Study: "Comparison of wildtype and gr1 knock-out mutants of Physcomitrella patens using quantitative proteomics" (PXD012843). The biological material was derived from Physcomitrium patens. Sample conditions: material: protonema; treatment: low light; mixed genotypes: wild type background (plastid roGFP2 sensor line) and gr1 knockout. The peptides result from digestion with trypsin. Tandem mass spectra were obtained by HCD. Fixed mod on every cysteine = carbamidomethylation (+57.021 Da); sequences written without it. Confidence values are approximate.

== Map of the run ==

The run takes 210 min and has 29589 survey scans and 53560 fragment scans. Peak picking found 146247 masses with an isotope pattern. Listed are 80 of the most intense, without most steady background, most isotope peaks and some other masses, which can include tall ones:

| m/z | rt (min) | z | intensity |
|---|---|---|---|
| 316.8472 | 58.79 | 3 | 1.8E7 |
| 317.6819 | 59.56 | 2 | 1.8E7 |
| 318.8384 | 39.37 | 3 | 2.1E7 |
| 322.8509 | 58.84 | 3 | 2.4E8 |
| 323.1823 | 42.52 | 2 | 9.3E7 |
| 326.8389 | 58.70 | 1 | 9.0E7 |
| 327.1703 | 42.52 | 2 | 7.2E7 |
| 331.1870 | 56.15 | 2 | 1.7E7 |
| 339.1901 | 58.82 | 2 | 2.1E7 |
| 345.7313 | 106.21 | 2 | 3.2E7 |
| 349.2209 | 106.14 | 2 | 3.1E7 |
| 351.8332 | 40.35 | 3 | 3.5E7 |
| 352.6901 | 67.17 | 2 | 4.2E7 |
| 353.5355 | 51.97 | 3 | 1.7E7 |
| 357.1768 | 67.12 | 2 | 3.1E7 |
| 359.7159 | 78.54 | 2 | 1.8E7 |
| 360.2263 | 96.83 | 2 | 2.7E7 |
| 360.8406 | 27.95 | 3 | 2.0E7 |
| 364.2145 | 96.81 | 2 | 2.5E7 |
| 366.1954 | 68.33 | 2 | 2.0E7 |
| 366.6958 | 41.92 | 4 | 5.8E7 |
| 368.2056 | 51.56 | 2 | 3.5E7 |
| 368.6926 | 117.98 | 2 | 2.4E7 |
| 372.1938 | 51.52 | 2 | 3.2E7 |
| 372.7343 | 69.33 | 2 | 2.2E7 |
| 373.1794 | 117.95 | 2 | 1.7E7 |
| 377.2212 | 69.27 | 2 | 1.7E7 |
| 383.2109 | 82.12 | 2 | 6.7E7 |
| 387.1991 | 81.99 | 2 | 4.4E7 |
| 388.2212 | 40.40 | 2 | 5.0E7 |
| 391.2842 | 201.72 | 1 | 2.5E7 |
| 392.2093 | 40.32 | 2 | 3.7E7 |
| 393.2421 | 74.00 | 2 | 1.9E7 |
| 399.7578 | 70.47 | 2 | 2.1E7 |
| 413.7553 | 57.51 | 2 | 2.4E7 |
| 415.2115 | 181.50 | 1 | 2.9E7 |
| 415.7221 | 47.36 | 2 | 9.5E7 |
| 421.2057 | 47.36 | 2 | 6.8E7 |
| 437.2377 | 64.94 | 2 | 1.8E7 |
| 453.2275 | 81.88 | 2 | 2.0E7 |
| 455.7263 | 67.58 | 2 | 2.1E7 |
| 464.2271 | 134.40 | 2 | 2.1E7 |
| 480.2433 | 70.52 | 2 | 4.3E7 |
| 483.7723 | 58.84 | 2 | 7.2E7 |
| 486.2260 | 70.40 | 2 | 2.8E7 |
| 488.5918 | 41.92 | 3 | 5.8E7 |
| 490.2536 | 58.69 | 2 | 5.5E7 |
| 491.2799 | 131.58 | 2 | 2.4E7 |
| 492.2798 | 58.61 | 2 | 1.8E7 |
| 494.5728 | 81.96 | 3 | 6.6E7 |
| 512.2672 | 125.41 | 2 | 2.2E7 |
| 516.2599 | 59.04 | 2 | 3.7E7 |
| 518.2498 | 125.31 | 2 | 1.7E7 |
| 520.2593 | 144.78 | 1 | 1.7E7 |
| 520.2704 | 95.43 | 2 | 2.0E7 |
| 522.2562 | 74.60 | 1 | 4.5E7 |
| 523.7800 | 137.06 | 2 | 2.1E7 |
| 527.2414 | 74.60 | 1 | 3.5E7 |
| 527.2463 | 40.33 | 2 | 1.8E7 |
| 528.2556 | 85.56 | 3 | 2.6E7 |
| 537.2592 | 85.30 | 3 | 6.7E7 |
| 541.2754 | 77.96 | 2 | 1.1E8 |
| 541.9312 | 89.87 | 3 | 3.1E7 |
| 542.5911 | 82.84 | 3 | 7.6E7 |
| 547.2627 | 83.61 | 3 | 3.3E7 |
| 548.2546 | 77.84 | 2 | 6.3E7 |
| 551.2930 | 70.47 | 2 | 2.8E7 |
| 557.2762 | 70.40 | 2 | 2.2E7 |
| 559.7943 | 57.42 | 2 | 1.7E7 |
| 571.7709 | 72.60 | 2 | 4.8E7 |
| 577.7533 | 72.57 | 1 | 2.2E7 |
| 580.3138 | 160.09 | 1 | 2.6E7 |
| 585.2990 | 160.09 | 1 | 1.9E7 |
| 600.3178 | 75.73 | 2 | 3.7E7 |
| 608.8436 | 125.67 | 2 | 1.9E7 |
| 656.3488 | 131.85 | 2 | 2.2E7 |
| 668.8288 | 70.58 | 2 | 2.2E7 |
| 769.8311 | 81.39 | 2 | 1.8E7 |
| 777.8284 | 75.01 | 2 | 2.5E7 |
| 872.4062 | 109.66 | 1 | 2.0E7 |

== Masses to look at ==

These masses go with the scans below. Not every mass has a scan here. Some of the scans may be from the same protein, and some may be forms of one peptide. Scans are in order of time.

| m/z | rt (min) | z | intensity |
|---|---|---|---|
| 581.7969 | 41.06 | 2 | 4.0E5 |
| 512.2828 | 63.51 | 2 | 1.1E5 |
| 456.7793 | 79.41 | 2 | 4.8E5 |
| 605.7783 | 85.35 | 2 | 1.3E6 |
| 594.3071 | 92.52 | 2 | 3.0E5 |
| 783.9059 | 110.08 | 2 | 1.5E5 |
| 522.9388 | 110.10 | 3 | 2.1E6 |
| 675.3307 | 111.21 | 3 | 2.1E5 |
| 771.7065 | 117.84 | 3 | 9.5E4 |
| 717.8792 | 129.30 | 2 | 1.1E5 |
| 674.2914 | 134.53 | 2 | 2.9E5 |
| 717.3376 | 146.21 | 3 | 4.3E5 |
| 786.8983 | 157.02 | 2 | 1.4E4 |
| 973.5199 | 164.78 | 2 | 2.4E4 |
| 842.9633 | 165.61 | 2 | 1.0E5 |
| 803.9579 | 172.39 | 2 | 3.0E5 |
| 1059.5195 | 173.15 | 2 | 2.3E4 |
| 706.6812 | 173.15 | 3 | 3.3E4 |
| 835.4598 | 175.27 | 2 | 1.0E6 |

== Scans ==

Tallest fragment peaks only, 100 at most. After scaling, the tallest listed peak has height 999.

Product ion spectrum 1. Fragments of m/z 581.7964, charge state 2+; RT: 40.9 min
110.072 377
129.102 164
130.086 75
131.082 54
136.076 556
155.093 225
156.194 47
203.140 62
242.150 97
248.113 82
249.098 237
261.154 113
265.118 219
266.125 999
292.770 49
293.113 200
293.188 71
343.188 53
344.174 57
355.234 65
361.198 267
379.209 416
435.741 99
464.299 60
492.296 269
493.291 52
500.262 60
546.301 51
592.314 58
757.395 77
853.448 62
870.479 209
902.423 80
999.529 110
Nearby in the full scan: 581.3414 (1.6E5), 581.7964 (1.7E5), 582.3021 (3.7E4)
Fragment ions: 129.102 y1-H2O, 130.086 y1-NH3, 136.076 imm(Y), 261.154 y2, 265.118 a2, 293.113 b2, 435.741 y7 2+, 500.262 y8 2+, 757.395 y6, 853.448 y7-NH3, 870.479 y7, 902.423 b7, 999.529 y8
Candidate: YELNRPENK
Chance of being right: 0.99

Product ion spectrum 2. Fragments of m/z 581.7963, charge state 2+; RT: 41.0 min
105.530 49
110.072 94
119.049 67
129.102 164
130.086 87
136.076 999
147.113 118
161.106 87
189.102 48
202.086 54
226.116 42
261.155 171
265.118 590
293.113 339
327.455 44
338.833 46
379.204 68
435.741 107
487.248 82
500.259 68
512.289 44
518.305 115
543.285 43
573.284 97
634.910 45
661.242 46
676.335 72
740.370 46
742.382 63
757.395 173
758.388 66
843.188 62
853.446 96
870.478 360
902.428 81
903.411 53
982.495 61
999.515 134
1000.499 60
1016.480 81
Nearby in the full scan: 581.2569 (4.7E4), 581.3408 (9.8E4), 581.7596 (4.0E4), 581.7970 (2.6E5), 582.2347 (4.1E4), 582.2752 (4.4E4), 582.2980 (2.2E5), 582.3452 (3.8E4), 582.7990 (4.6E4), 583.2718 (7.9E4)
The same precursor as scan 1 and at about the same time. Shared peaks include scan 1's b2, b7, y2, y6, y7, y7 2+, y8 and y8 2+.
Fragment ions: 129.102 y1-H2O, 130.086 y1-NH3, 136.076 imm(Y), 147.113 y1, 261.155 y2, 265.118 a2, 293.113 b2, 379.204 y6 2+, 435.741 y7 2+, 487.248 y4, 500.259 y8 2+, 573.284 p-NH3 2+, 676.335 b5, 740.370 y6-NH3, 757.395 y6, 853.446 y7-NH3, 870.478 y7, 902.428 b7, 982.495 y8-NH3, 999.515 y8, 1016.480 b8
Candidate: YELNRPENK
Chance of being right: 0.99

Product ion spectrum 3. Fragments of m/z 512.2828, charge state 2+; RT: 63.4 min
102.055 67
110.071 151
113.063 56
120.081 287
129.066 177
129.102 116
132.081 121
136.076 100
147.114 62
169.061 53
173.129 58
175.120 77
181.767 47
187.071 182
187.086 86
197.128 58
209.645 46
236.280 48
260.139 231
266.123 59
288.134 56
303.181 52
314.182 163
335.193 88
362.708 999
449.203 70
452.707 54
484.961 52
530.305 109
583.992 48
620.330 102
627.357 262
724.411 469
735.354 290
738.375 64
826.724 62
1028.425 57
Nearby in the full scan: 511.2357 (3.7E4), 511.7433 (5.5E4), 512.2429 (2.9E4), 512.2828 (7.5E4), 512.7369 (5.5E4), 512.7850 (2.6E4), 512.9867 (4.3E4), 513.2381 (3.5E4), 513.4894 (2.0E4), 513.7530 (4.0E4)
Fragment ions: 102.055 a1, 169.061 b2-H2O, 175.120 y1, 187.071 b2, 197.128 internal PV, 303.181 y2, 314.182 y5 2+, 362.708 y6 2+, 530.305 y4, 627.357 y5, 724.411 y6
Candidate: EGIPPVQQR
Chance of being right: 0.99

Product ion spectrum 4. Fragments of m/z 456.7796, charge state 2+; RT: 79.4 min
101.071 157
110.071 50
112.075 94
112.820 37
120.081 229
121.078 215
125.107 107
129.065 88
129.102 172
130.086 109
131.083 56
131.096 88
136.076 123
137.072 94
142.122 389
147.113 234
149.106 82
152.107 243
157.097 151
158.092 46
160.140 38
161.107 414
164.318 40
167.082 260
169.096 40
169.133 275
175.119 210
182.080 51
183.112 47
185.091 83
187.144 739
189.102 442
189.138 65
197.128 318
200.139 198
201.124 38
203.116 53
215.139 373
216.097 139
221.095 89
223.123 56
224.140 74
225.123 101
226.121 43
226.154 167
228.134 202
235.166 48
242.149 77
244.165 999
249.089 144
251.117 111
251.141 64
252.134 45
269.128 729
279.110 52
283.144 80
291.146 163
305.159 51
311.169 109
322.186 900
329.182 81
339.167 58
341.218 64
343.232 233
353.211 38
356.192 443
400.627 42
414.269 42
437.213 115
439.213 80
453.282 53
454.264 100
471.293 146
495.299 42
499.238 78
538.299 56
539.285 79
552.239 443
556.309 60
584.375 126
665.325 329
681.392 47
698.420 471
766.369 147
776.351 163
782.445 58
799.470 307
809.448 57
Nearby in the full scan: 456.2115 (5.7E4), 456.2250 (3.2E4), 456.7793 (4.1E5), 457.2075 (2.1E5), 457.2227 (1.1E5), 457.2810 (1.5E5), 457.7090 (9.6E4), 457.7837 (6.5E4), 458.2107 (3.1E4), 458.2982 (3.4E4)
Fragment ions: 101.071 imm(Q), 129.102 y1-H2O, 130.086 y1-NH3, 147.113 y1, 187.144 a2, 197.128 b2-H2O, 215.139 b2, 226.154 y2-H2O, 244.165 y2, 311.169 b3-H2O, 329.182 b3, 341.218 internal IQV, 343.232 y3, 356.192 internal NIQ, 453.282 y4-H2O, 454.264 y4-NH3, 471.293 y4, 584.375 y5, 681.392 y6-NH3, 698.420 y6, 782.445 y7-NH3, 799.470 y7
Candidate: LTNIQVPK
Chance of being right: 0.99

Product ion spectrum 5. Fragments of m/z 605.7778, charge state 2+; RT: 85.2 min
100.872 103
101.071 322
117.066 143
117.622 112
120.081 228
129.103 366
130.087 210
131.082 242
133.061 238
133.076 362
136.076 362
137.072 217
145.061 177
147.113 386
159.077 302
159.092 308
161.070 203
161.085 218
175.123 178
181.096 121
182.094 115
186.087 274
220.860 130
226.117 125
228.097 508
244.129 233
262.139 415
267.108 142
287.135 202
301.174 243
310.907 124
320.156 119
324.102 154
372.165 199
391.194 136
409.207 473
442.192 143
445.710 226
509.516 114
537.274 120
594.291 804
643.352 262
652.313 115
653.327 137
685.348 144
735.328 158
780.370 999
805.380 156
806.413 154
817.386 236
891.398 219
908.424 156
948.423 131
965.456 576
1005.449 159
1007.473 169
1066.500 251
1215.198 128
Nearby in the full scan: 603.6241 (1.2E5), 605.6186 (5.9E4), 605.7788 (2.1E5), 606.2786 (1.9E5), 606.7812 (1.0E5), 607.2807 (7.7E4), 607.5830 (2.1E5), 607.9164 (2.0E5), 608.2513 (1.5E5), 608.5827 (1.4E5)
Fragment ions: 101.071 imm(Q), 117.066 a2, 120.081 imm(F), 129.103 y1-H2O, 130.087 y1-NH3, 131.082 internal TG-CO, 145.061 b2, 147.113 y1, 159.077 internal TG, 159.092 imm(W), 186.087 internal GQ, 228.097 b3-H2O, 244.129 y2-H2O, 262.139 y2, 287.135 internal TGQ, 372.165 internal GQW, 391.194 y3-H2O, 409.207 y3, 445.710 y7-H2O 2+, 537.274 y4, 594.291 y5, 780.370 y6, 891.398 y7-NH3, 908.424 y7, 948.423 y8-NH3, 965.456 y8, 1066.500 y9
Candidate: GSTGQWGQFDK
Chance of being right: 0.99

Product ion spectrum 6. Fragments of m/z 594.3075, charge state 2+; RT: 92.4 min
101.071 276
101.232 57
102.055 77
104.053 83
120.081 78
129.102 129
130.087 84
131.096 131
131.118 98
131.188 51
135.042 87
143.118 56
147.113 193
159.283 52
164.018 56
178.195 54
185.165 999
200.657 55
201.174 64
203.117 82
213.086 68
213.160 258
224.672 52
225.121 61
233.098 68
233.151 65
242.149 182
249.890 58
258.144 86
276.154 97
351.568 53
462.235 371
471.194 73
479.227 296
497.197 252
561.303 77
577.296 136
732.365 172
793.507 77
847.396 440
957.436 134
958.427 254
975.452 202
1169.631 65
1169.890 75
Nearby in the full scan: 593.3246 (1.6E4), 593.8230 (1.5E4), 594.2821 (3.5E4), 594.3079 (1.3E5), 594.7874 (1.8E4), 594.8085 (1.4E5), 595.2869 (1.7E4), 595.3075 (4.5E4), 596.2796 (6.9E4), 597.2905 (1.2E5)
Fragment ions: 101.071 imm(Q), 102.055 imm(E), 129.102 y1-H2O, 130.087 y1-NH3, 147.113 y1, 185.165 a2, 213.160 b2, 242.149 internal LQ, 258.144 y2-H2O, 276.154 y2, 462.235 y3, 479.227 y8-H2O 2+, 561.303 y4, 732.365 y6, 847.396 y7, 957.436 y8-H2O, 958.427 y8-NH3, 975.452 y8
Candidate: VLQDGNVWEK
Chance of being right: 0.99

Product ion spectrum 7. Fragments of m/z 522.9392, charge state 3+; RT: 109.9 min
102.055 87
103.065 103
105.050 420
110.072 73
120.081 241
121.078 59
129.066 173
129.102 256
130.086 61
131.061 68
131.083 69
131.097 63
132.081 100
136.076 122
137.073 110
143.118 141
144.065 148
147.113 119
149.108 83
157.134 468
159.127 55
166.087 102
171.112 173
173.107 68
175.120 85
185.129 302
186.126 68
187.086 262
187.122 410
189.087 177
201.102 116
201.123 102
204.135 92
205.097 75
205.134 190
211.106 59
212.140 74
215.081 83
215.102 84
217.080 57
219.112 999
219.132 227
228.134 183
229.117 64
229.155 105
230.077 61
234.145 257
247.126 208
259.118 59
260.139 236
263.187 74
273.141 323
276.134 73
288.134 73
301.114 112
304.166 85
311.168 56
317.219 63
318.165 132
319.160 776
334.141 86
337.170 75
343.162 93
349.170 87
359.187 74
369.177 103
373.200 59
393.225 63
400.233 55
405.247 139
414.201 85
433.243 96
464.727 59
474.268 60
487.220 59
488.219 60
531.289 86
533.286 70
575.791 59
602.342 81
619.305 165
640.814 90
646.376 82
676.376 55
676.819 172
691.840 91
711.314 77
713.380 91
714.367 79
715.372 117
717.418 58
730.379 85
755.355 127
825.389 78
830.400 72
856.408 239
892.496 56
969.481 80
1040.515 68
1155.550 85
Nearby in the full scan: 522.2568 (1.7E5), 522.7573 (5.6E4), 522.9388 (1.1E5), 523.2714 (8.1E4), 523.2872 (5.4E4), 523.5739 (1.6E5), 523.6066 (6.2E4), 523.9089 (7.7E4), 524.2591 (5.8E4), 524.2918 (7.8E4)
Fragment ions: 129.102 y1-H2O, 130.086 y1-NH3, 136.076 imm(Y), 147.113 y1, 157.134 a2, 166.087 y3-H2O 2+, 185.129 b2, 234.145 y2, 288.134 y5-NH3 2+, 349.170 y3, 369.177 y6-H2O 2+, 691.840 y12 2+, 755.355 y6, 856.408 y7, 969.481 y8, 1040.515 y9, 1155.550 y10
Candidate: LALNDALTYDKDSK
Chance of being right: 0.99

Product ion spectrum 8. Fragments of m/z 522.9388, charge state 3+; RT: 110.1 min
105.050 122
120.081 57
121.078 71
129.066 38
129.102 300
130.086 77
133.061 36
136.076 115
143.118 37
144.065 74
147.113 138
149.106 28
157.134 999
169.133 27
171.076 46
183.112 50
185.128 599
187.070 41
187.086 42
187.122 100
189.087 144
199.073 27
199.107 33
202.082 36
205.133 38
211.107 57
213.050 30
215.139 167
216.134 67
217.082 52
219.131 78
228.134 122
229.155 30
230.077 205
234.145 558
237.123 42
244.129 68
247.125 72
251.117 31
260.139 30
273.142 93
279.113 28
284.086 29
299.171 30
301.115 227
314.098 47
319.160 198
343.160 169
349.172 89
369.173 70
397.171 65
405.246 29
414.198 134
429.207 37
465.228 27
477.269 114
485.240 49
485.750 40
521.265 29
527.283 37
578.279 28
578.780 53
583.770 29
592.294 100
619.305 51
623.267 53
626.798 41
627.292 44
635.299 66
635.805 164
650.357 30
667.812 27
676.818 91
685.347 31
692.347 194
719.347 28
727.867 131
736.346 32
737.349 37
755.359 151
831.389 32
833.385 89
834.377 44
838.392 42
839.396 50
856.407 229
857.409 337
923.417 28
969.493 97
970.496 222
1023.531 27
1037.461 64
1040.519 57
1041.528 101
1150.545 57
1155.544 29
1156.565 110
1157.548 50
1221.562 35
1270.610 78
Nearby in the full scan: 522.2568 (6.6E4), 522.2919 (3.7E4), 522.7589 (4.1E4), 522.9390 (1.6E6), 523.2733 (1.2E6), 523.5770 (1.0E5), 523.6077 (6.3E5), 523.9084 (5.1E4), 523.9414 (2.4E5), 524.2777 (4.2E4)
Same precursor as scan 7 and at about the same time. Shared peaks include that scan's y1, y2, y3, y6, y7, y8, y9 and y10.
Fragment ions: 129.102 y1-H2O, 130.086 y1-NH3, 136.076 imm(Y), 147.113 y1, 157.134 a2, 185.128 b2, 216.134 y2-H2O, 234.145 y2, 299.171 internal ALN, 301.115 internal NDA, 343.160 internal LND, 349.172 y3, 369.173 y6-H2O 2+, 414.198 internal ALND, 477.269 y4, 485.240 y8 2+, 527.283 b5, 578.279 y10 2+, 592.294 y5, 626.798 y11-NH3 2+, 635.299 y11 2+, 737.349 y6-H2O, 755.359 y6, 838.392 y7-H2O, 856.407 y7, 969.493 y8, 1040.519 y9, 1155.544 y10
Candidate: LALNDALTYDKDSK
Chance of being right: 0.99

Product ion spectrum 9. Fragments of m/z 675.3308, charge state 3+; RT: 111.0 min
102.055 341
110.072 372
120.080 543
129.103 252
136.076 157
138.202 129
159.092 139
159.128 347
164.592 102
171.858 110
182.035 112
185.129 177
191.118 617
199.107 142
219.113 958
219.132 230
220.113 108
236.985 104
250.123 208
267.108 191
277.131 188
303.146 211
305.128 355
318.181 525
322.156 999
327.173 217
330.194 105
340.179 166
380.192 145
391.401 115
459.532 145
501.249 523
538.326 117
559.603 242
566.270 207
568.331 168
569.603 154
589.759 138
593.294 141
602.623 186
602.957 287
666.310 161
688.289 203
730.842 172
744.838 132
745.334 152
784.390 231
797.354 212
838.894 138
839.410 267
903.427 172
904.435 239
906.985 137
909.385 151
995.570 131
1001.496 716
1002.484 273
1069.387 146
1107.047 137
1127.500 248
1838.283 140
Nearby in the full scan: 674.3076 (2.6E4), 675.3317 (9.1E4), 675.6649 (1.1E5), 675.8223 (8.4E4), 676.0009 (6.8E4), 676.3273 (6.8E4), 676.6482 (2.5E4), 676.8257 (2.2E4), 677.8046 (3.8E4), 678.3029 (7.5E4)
Fragment ions: 102.055 imm(E), 110.072 imm(H), 120.080 imm(F), 191.118 a2, 219.113 b2, 219.132 y2, 318.181 b3, 340.179 b6-H2O 2+, 380.192 internal IHE, 568.331 b5, 569.603 y16 3+, 602.623 y17 3+, 602.957 y17 3+ isotope, 784.390 y8, 797.354 y15 2+, 838.894 b16 2+, 903.427 b17 2+, 1127.500 b10
Candidate: AFVIHEAEDDLGKGGHELS
Chance of being right: 0.90

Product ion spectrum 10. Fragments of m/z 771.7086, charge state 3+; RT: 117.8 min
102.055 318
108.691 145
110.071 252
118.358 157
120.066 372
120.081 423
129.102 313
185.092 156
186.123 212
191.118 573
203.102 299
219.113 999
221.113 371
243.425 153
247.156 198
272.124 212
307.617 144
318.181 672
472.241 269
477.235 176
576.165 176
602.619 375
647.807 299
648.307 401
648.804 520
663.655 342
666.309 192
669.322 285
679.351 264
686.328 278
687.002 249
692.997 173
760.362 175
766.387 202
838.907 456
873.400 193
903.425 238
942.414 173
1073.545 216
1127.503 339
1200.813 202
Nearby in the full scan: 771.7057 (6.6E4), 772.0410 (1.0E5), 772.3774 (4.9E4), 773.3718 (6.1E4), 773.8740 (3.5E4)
Relative to scan 9, this peptide measures about 289.13 Da heavier. Shared peaks include scan 9's b2, b3, b10, b16 2+ and b17 2+.
Fragment ions: 102.055 y1-H2O, 110.071 imm(H), 120.066 y1, 120.081 imm(F), 186.123 internal GK, 191.118 a2, 203.102 y2-H2O, 219.113 b2, 221.113 y2, 318.181 b3, 679.351 b6-H2O, 838.907 b16 2+, 873.400 y17 2+, 903.425 b17 2+, 1127.503 b10
Candidate: AFVIHEAEDDLGKGGHELSSTT
Chance of being right: 0.90

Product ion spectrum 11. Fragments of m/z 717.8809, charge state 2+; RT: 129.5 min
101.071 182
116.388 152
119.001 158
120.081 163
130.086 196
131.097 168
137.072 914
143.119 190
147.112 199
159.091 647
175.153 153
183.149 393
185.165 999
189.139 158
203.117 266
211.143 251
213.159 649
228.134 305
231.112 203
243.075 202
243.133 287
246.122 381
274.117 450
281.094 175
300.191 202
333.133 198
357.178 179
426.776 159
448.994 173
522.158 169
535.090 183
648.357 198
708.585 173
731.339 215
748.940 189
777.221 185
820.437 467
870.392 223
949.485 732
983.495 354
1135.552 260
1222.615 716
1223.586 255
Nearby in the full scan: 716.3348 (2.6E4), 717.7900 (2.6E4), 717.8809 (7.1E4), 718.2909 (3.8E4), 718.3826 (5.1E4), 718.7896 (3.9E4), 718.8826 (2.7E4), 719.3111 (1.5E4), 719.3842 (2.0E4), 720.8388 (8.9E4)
Fragment ions: 130.086 y1-NH3, 147.112 y1, 159.091 imm(W), 185.165 a2, 213.159 b2, 243.133 internal EI, 246.122 internal SW-CO, 274.117 internal SW, 300.191 b3, 648.357 y6, 820.437 y8, 949.485 y9, 1135.552 y10, 1222.615 y11
Candidate: VLSWETASTAEIK
Chance of being right: 0.99

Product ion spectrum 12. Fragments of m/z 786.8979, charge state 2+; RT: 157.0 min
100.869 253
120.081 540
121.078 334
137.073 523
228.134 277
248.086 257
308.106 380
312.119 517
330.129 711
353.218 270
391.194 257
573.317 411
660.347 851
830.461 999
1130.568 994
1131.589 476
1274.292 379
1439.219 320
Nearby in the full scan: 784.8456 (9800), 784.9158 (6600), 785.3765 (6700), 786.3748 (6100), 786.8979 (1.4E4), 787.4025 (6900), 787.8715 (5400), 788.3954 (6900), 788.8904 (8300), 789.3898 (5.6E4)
Fragment ions: 228.134 internal IN, 312.119 b3-H2O, 330.129 b3, 573.317 y5, 660.347 y6, 830.461 y8, 1130.568 y10
Candidate: EEAINWGLSGPMLR
Chance of being right: 0.90

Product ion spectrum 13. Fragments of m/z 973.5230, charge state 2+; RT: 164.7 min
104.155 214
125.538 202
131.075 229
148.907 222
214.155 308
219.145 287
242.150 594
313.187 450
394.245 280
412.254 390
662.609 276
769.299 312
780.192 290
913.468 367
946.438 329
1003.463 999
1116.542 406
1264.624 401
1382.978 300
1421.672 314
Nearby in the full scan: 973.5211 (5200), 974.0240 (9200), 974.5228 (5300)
Fragment ions: 214.155 a2, 242.150 b2, 313.187 b3, 394.245 b4-H2O, 412.254 b4, 946.438 y9, 1003.463 y10, 1116.542 y11, 1421.672 y14
Candidate: QIAVLSAFLGPDQSATEAK
Chance of being right: 0.90

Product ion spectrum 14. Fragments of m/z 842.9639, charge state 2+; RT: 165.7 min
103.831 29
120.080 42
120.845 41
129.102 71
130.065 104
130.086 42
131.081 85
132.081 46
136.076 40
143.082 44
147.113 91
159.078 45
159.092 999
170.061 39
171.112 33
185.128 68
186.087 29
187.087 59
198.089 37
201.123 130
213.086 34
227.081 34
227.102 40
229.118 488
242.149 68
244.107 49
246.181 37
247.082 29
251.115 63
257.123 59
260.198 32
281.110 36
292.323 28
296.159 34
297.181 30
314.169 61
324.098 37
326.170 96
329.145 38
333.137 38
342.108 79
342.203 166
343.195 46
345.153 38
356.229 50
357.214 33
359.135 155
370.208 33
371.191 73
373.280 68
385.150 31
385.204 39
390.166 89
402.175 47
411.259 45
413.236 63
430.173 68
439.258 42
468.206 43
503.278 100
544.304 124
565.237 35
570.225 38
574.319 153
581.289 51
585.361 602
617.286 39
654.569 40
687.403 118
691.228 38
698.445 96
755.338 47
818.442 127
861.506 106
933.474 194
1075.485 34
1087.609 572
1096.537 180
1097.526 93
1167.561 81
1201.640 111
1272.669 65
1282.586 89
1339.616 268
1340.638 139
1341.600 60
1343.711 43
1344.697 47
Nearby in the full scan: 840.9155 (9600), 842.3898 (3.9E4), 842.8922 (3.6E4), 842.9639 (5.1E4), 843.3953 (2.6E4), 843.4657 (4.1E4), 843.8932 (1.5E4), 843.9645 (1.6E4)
Fragment ions: 129.102 y1-H2O, 130.086 y1-NH3, 136.076 imm(Y), 147.113 y1, 201.123 a2, 229.118 b2, 257.123 internal AAN, 260.198 y2, 296.159 internal EIA-H2O, 314.169 internal EIA, 326.170 internal IPD, 342.203 b3, 370.208 internal IAAN, 373.280 y3, 385.204 internal EIAA, 390.166 internal PEY, 413.236 b4, 439.258 internal IPDL, 544.304 y9 2+, 581.289 b6-NH3, 585.361 y5, 698.445 y6, 861.506 y7, 1087.609 y9, 1201.640 y10, 1272.669 y11, 1343.711 y12
Candidate: VEIAANPEYIPDLLK
Chance of being right: 0.99
Probable co-eluting peptide: SAWGDAYDMLAEQVK (2+, m/z 842.39): 246.181 y2, 345.153 b3, 402.175 b4, 503.278 y4, 574.319 y5, 687.403 y6, 818.442 y7, 933.474 y8, 1096.537 y9, 1339.616 y12

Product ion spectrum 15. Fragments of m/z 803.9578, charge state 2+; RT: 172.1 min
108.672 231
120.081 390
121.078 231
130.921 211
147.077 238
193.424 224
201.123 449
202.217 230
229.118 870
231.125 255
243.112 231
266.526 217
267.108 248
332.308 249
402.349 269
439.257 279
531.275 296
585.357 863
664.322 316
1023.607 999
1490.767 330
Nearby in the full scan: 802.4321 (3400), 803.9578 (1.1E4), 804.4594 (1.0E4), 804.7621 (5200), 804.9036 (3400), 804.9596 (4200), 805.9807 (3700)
Fragment ions: 201.123 a2, 229.118 b2, 439.257 internal PDII, 585.357 y5, 664.322 b7-NH3, 1023.607 y9
Candidate: VEIGANPDIIPDLLK
Chance of being right: 0.60

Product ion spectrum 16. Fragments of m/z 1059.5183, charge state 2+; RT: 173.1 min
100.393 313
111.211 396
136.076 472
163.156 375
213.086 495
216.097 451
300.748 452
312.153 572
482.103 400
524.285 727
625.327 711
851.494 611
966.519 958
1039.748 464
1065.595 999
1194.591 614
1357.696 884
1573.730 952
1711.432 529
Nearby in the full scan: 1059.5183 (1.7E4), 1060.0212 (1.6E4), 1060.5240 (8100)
Fragment ions: 136.076 imm(Y), 213.086 b2-H2O, 216.097 internal SQ, 312.153 b3-H2O, 524.285 y4, 625.327 y5, 851.494 y7, 966.519 y8, 1065.595 y9, 1357.696 y11
Candidate: ETVSQTDYEVDLITTFTR
Chance of being right: 0.90

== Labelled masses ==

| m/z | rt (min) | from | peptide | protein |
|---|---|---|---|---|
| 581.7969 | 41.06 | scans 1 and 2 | YELNRPENK | Plant heme peroxidase family profile domain-containing protein (A0A2K1L8N1) |
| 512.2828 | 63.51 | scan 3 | EGIPPVQQR | Ubiquitin-like domain-containing protein (A9SWJ1) |
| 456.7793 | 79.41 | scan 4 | LTNIQVPK | ndhH |
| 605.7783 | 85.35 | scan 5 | GSTGQWGQFDK | Plant heme peroxidase family profile domain-containing protein (A0A2K1L8N1) |
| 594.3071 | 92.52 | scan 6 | VLQDGNVWEK | coproporphyrinogen oxidase (A9RJD1) |
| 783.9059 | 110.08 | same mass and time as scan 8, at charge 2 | LALNDALTYDKDSK | Plant heme peroxidase family profile domain-containing protein (A0A2K1L8N1) |
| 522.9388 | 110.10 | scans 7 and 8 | LALNDALTYDKDSK | Plant heme peroxidase family profile domain-containing protein (A0A2K1L8N1) |
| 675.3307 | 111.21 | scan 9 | AFVIHEAEDDLGKGGHELS | Superoxide dismutase [Cu-Zn] (A0A7I4EKD8) |
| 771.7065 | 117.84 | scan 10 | AFVIHEAEDDLGKGGHELSSTT | Superoxide dismutase [Cu-Zn] (A0A7I4EKD8) |
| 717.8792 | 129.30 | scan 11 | VLSWETASTAEIK | a variant or close relative of Plant heme peroxidase family profile domain-containing protein (A0A2K1L8N1) |
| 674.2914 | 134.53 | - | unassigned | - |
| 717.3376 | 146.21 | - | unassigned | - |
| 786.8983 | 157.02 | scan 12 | EEAINWGLSGPMLR | ndhH |
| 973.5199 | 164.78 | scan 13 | QIAVLSAFLGPDQSATEAK | Plant heme peroxidase family profile domain-containing protein (A0A2K1L8N1) |
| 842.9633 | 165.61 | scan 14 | VEIAANPEYIPDLLK | Plant heme peroxidase family profile domain-containing protein (A0A2K1L8N1) |
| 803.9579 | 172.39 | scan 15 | VEIGANPDIIPDLLK (uncertain) | a variant or close relative of Plant heme peroxidase family profile domain-containing protein (A0A2K1L8N1), if the peptide is right |
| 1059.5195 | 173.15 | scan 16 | ETVSQTDYEVDLITTFTR | Plant heme peroxidase family profile domain-containing protein (A0A2K1L8N1) |
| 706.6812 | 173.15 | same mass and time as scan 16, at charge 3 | ETVSQTDYEVDLITTFTR | Plant heme peroxidase family profile domain-containing protein (A0A2K1L8N1) |
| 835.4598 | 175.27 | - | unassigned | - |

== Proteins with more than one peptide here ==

- Scans 1, 2, 5, 7, 8, 11, 13, 14 and 16: 7 peptides of Plant heme peroxidase family profile domain-containing protein (LOC112273502, A0A2K1L8N1) or of its close relatives. Scan 15 may belong here too.
- Scans 4 and 12: 2 peptides of NAD(P)H-quinone oxidoreductase subunit H, chloroplastic (ndhH, Q6YXP7). These scans cover residues 87-94 and 210-223 of its 391 residues.
- Scans 9 and 10: 2 peptides of Superoxide dismutase [Cu-Zn] (LOC112287048, A0A7I4EKD8). These scans cover residues 184-205 of its 222 residues.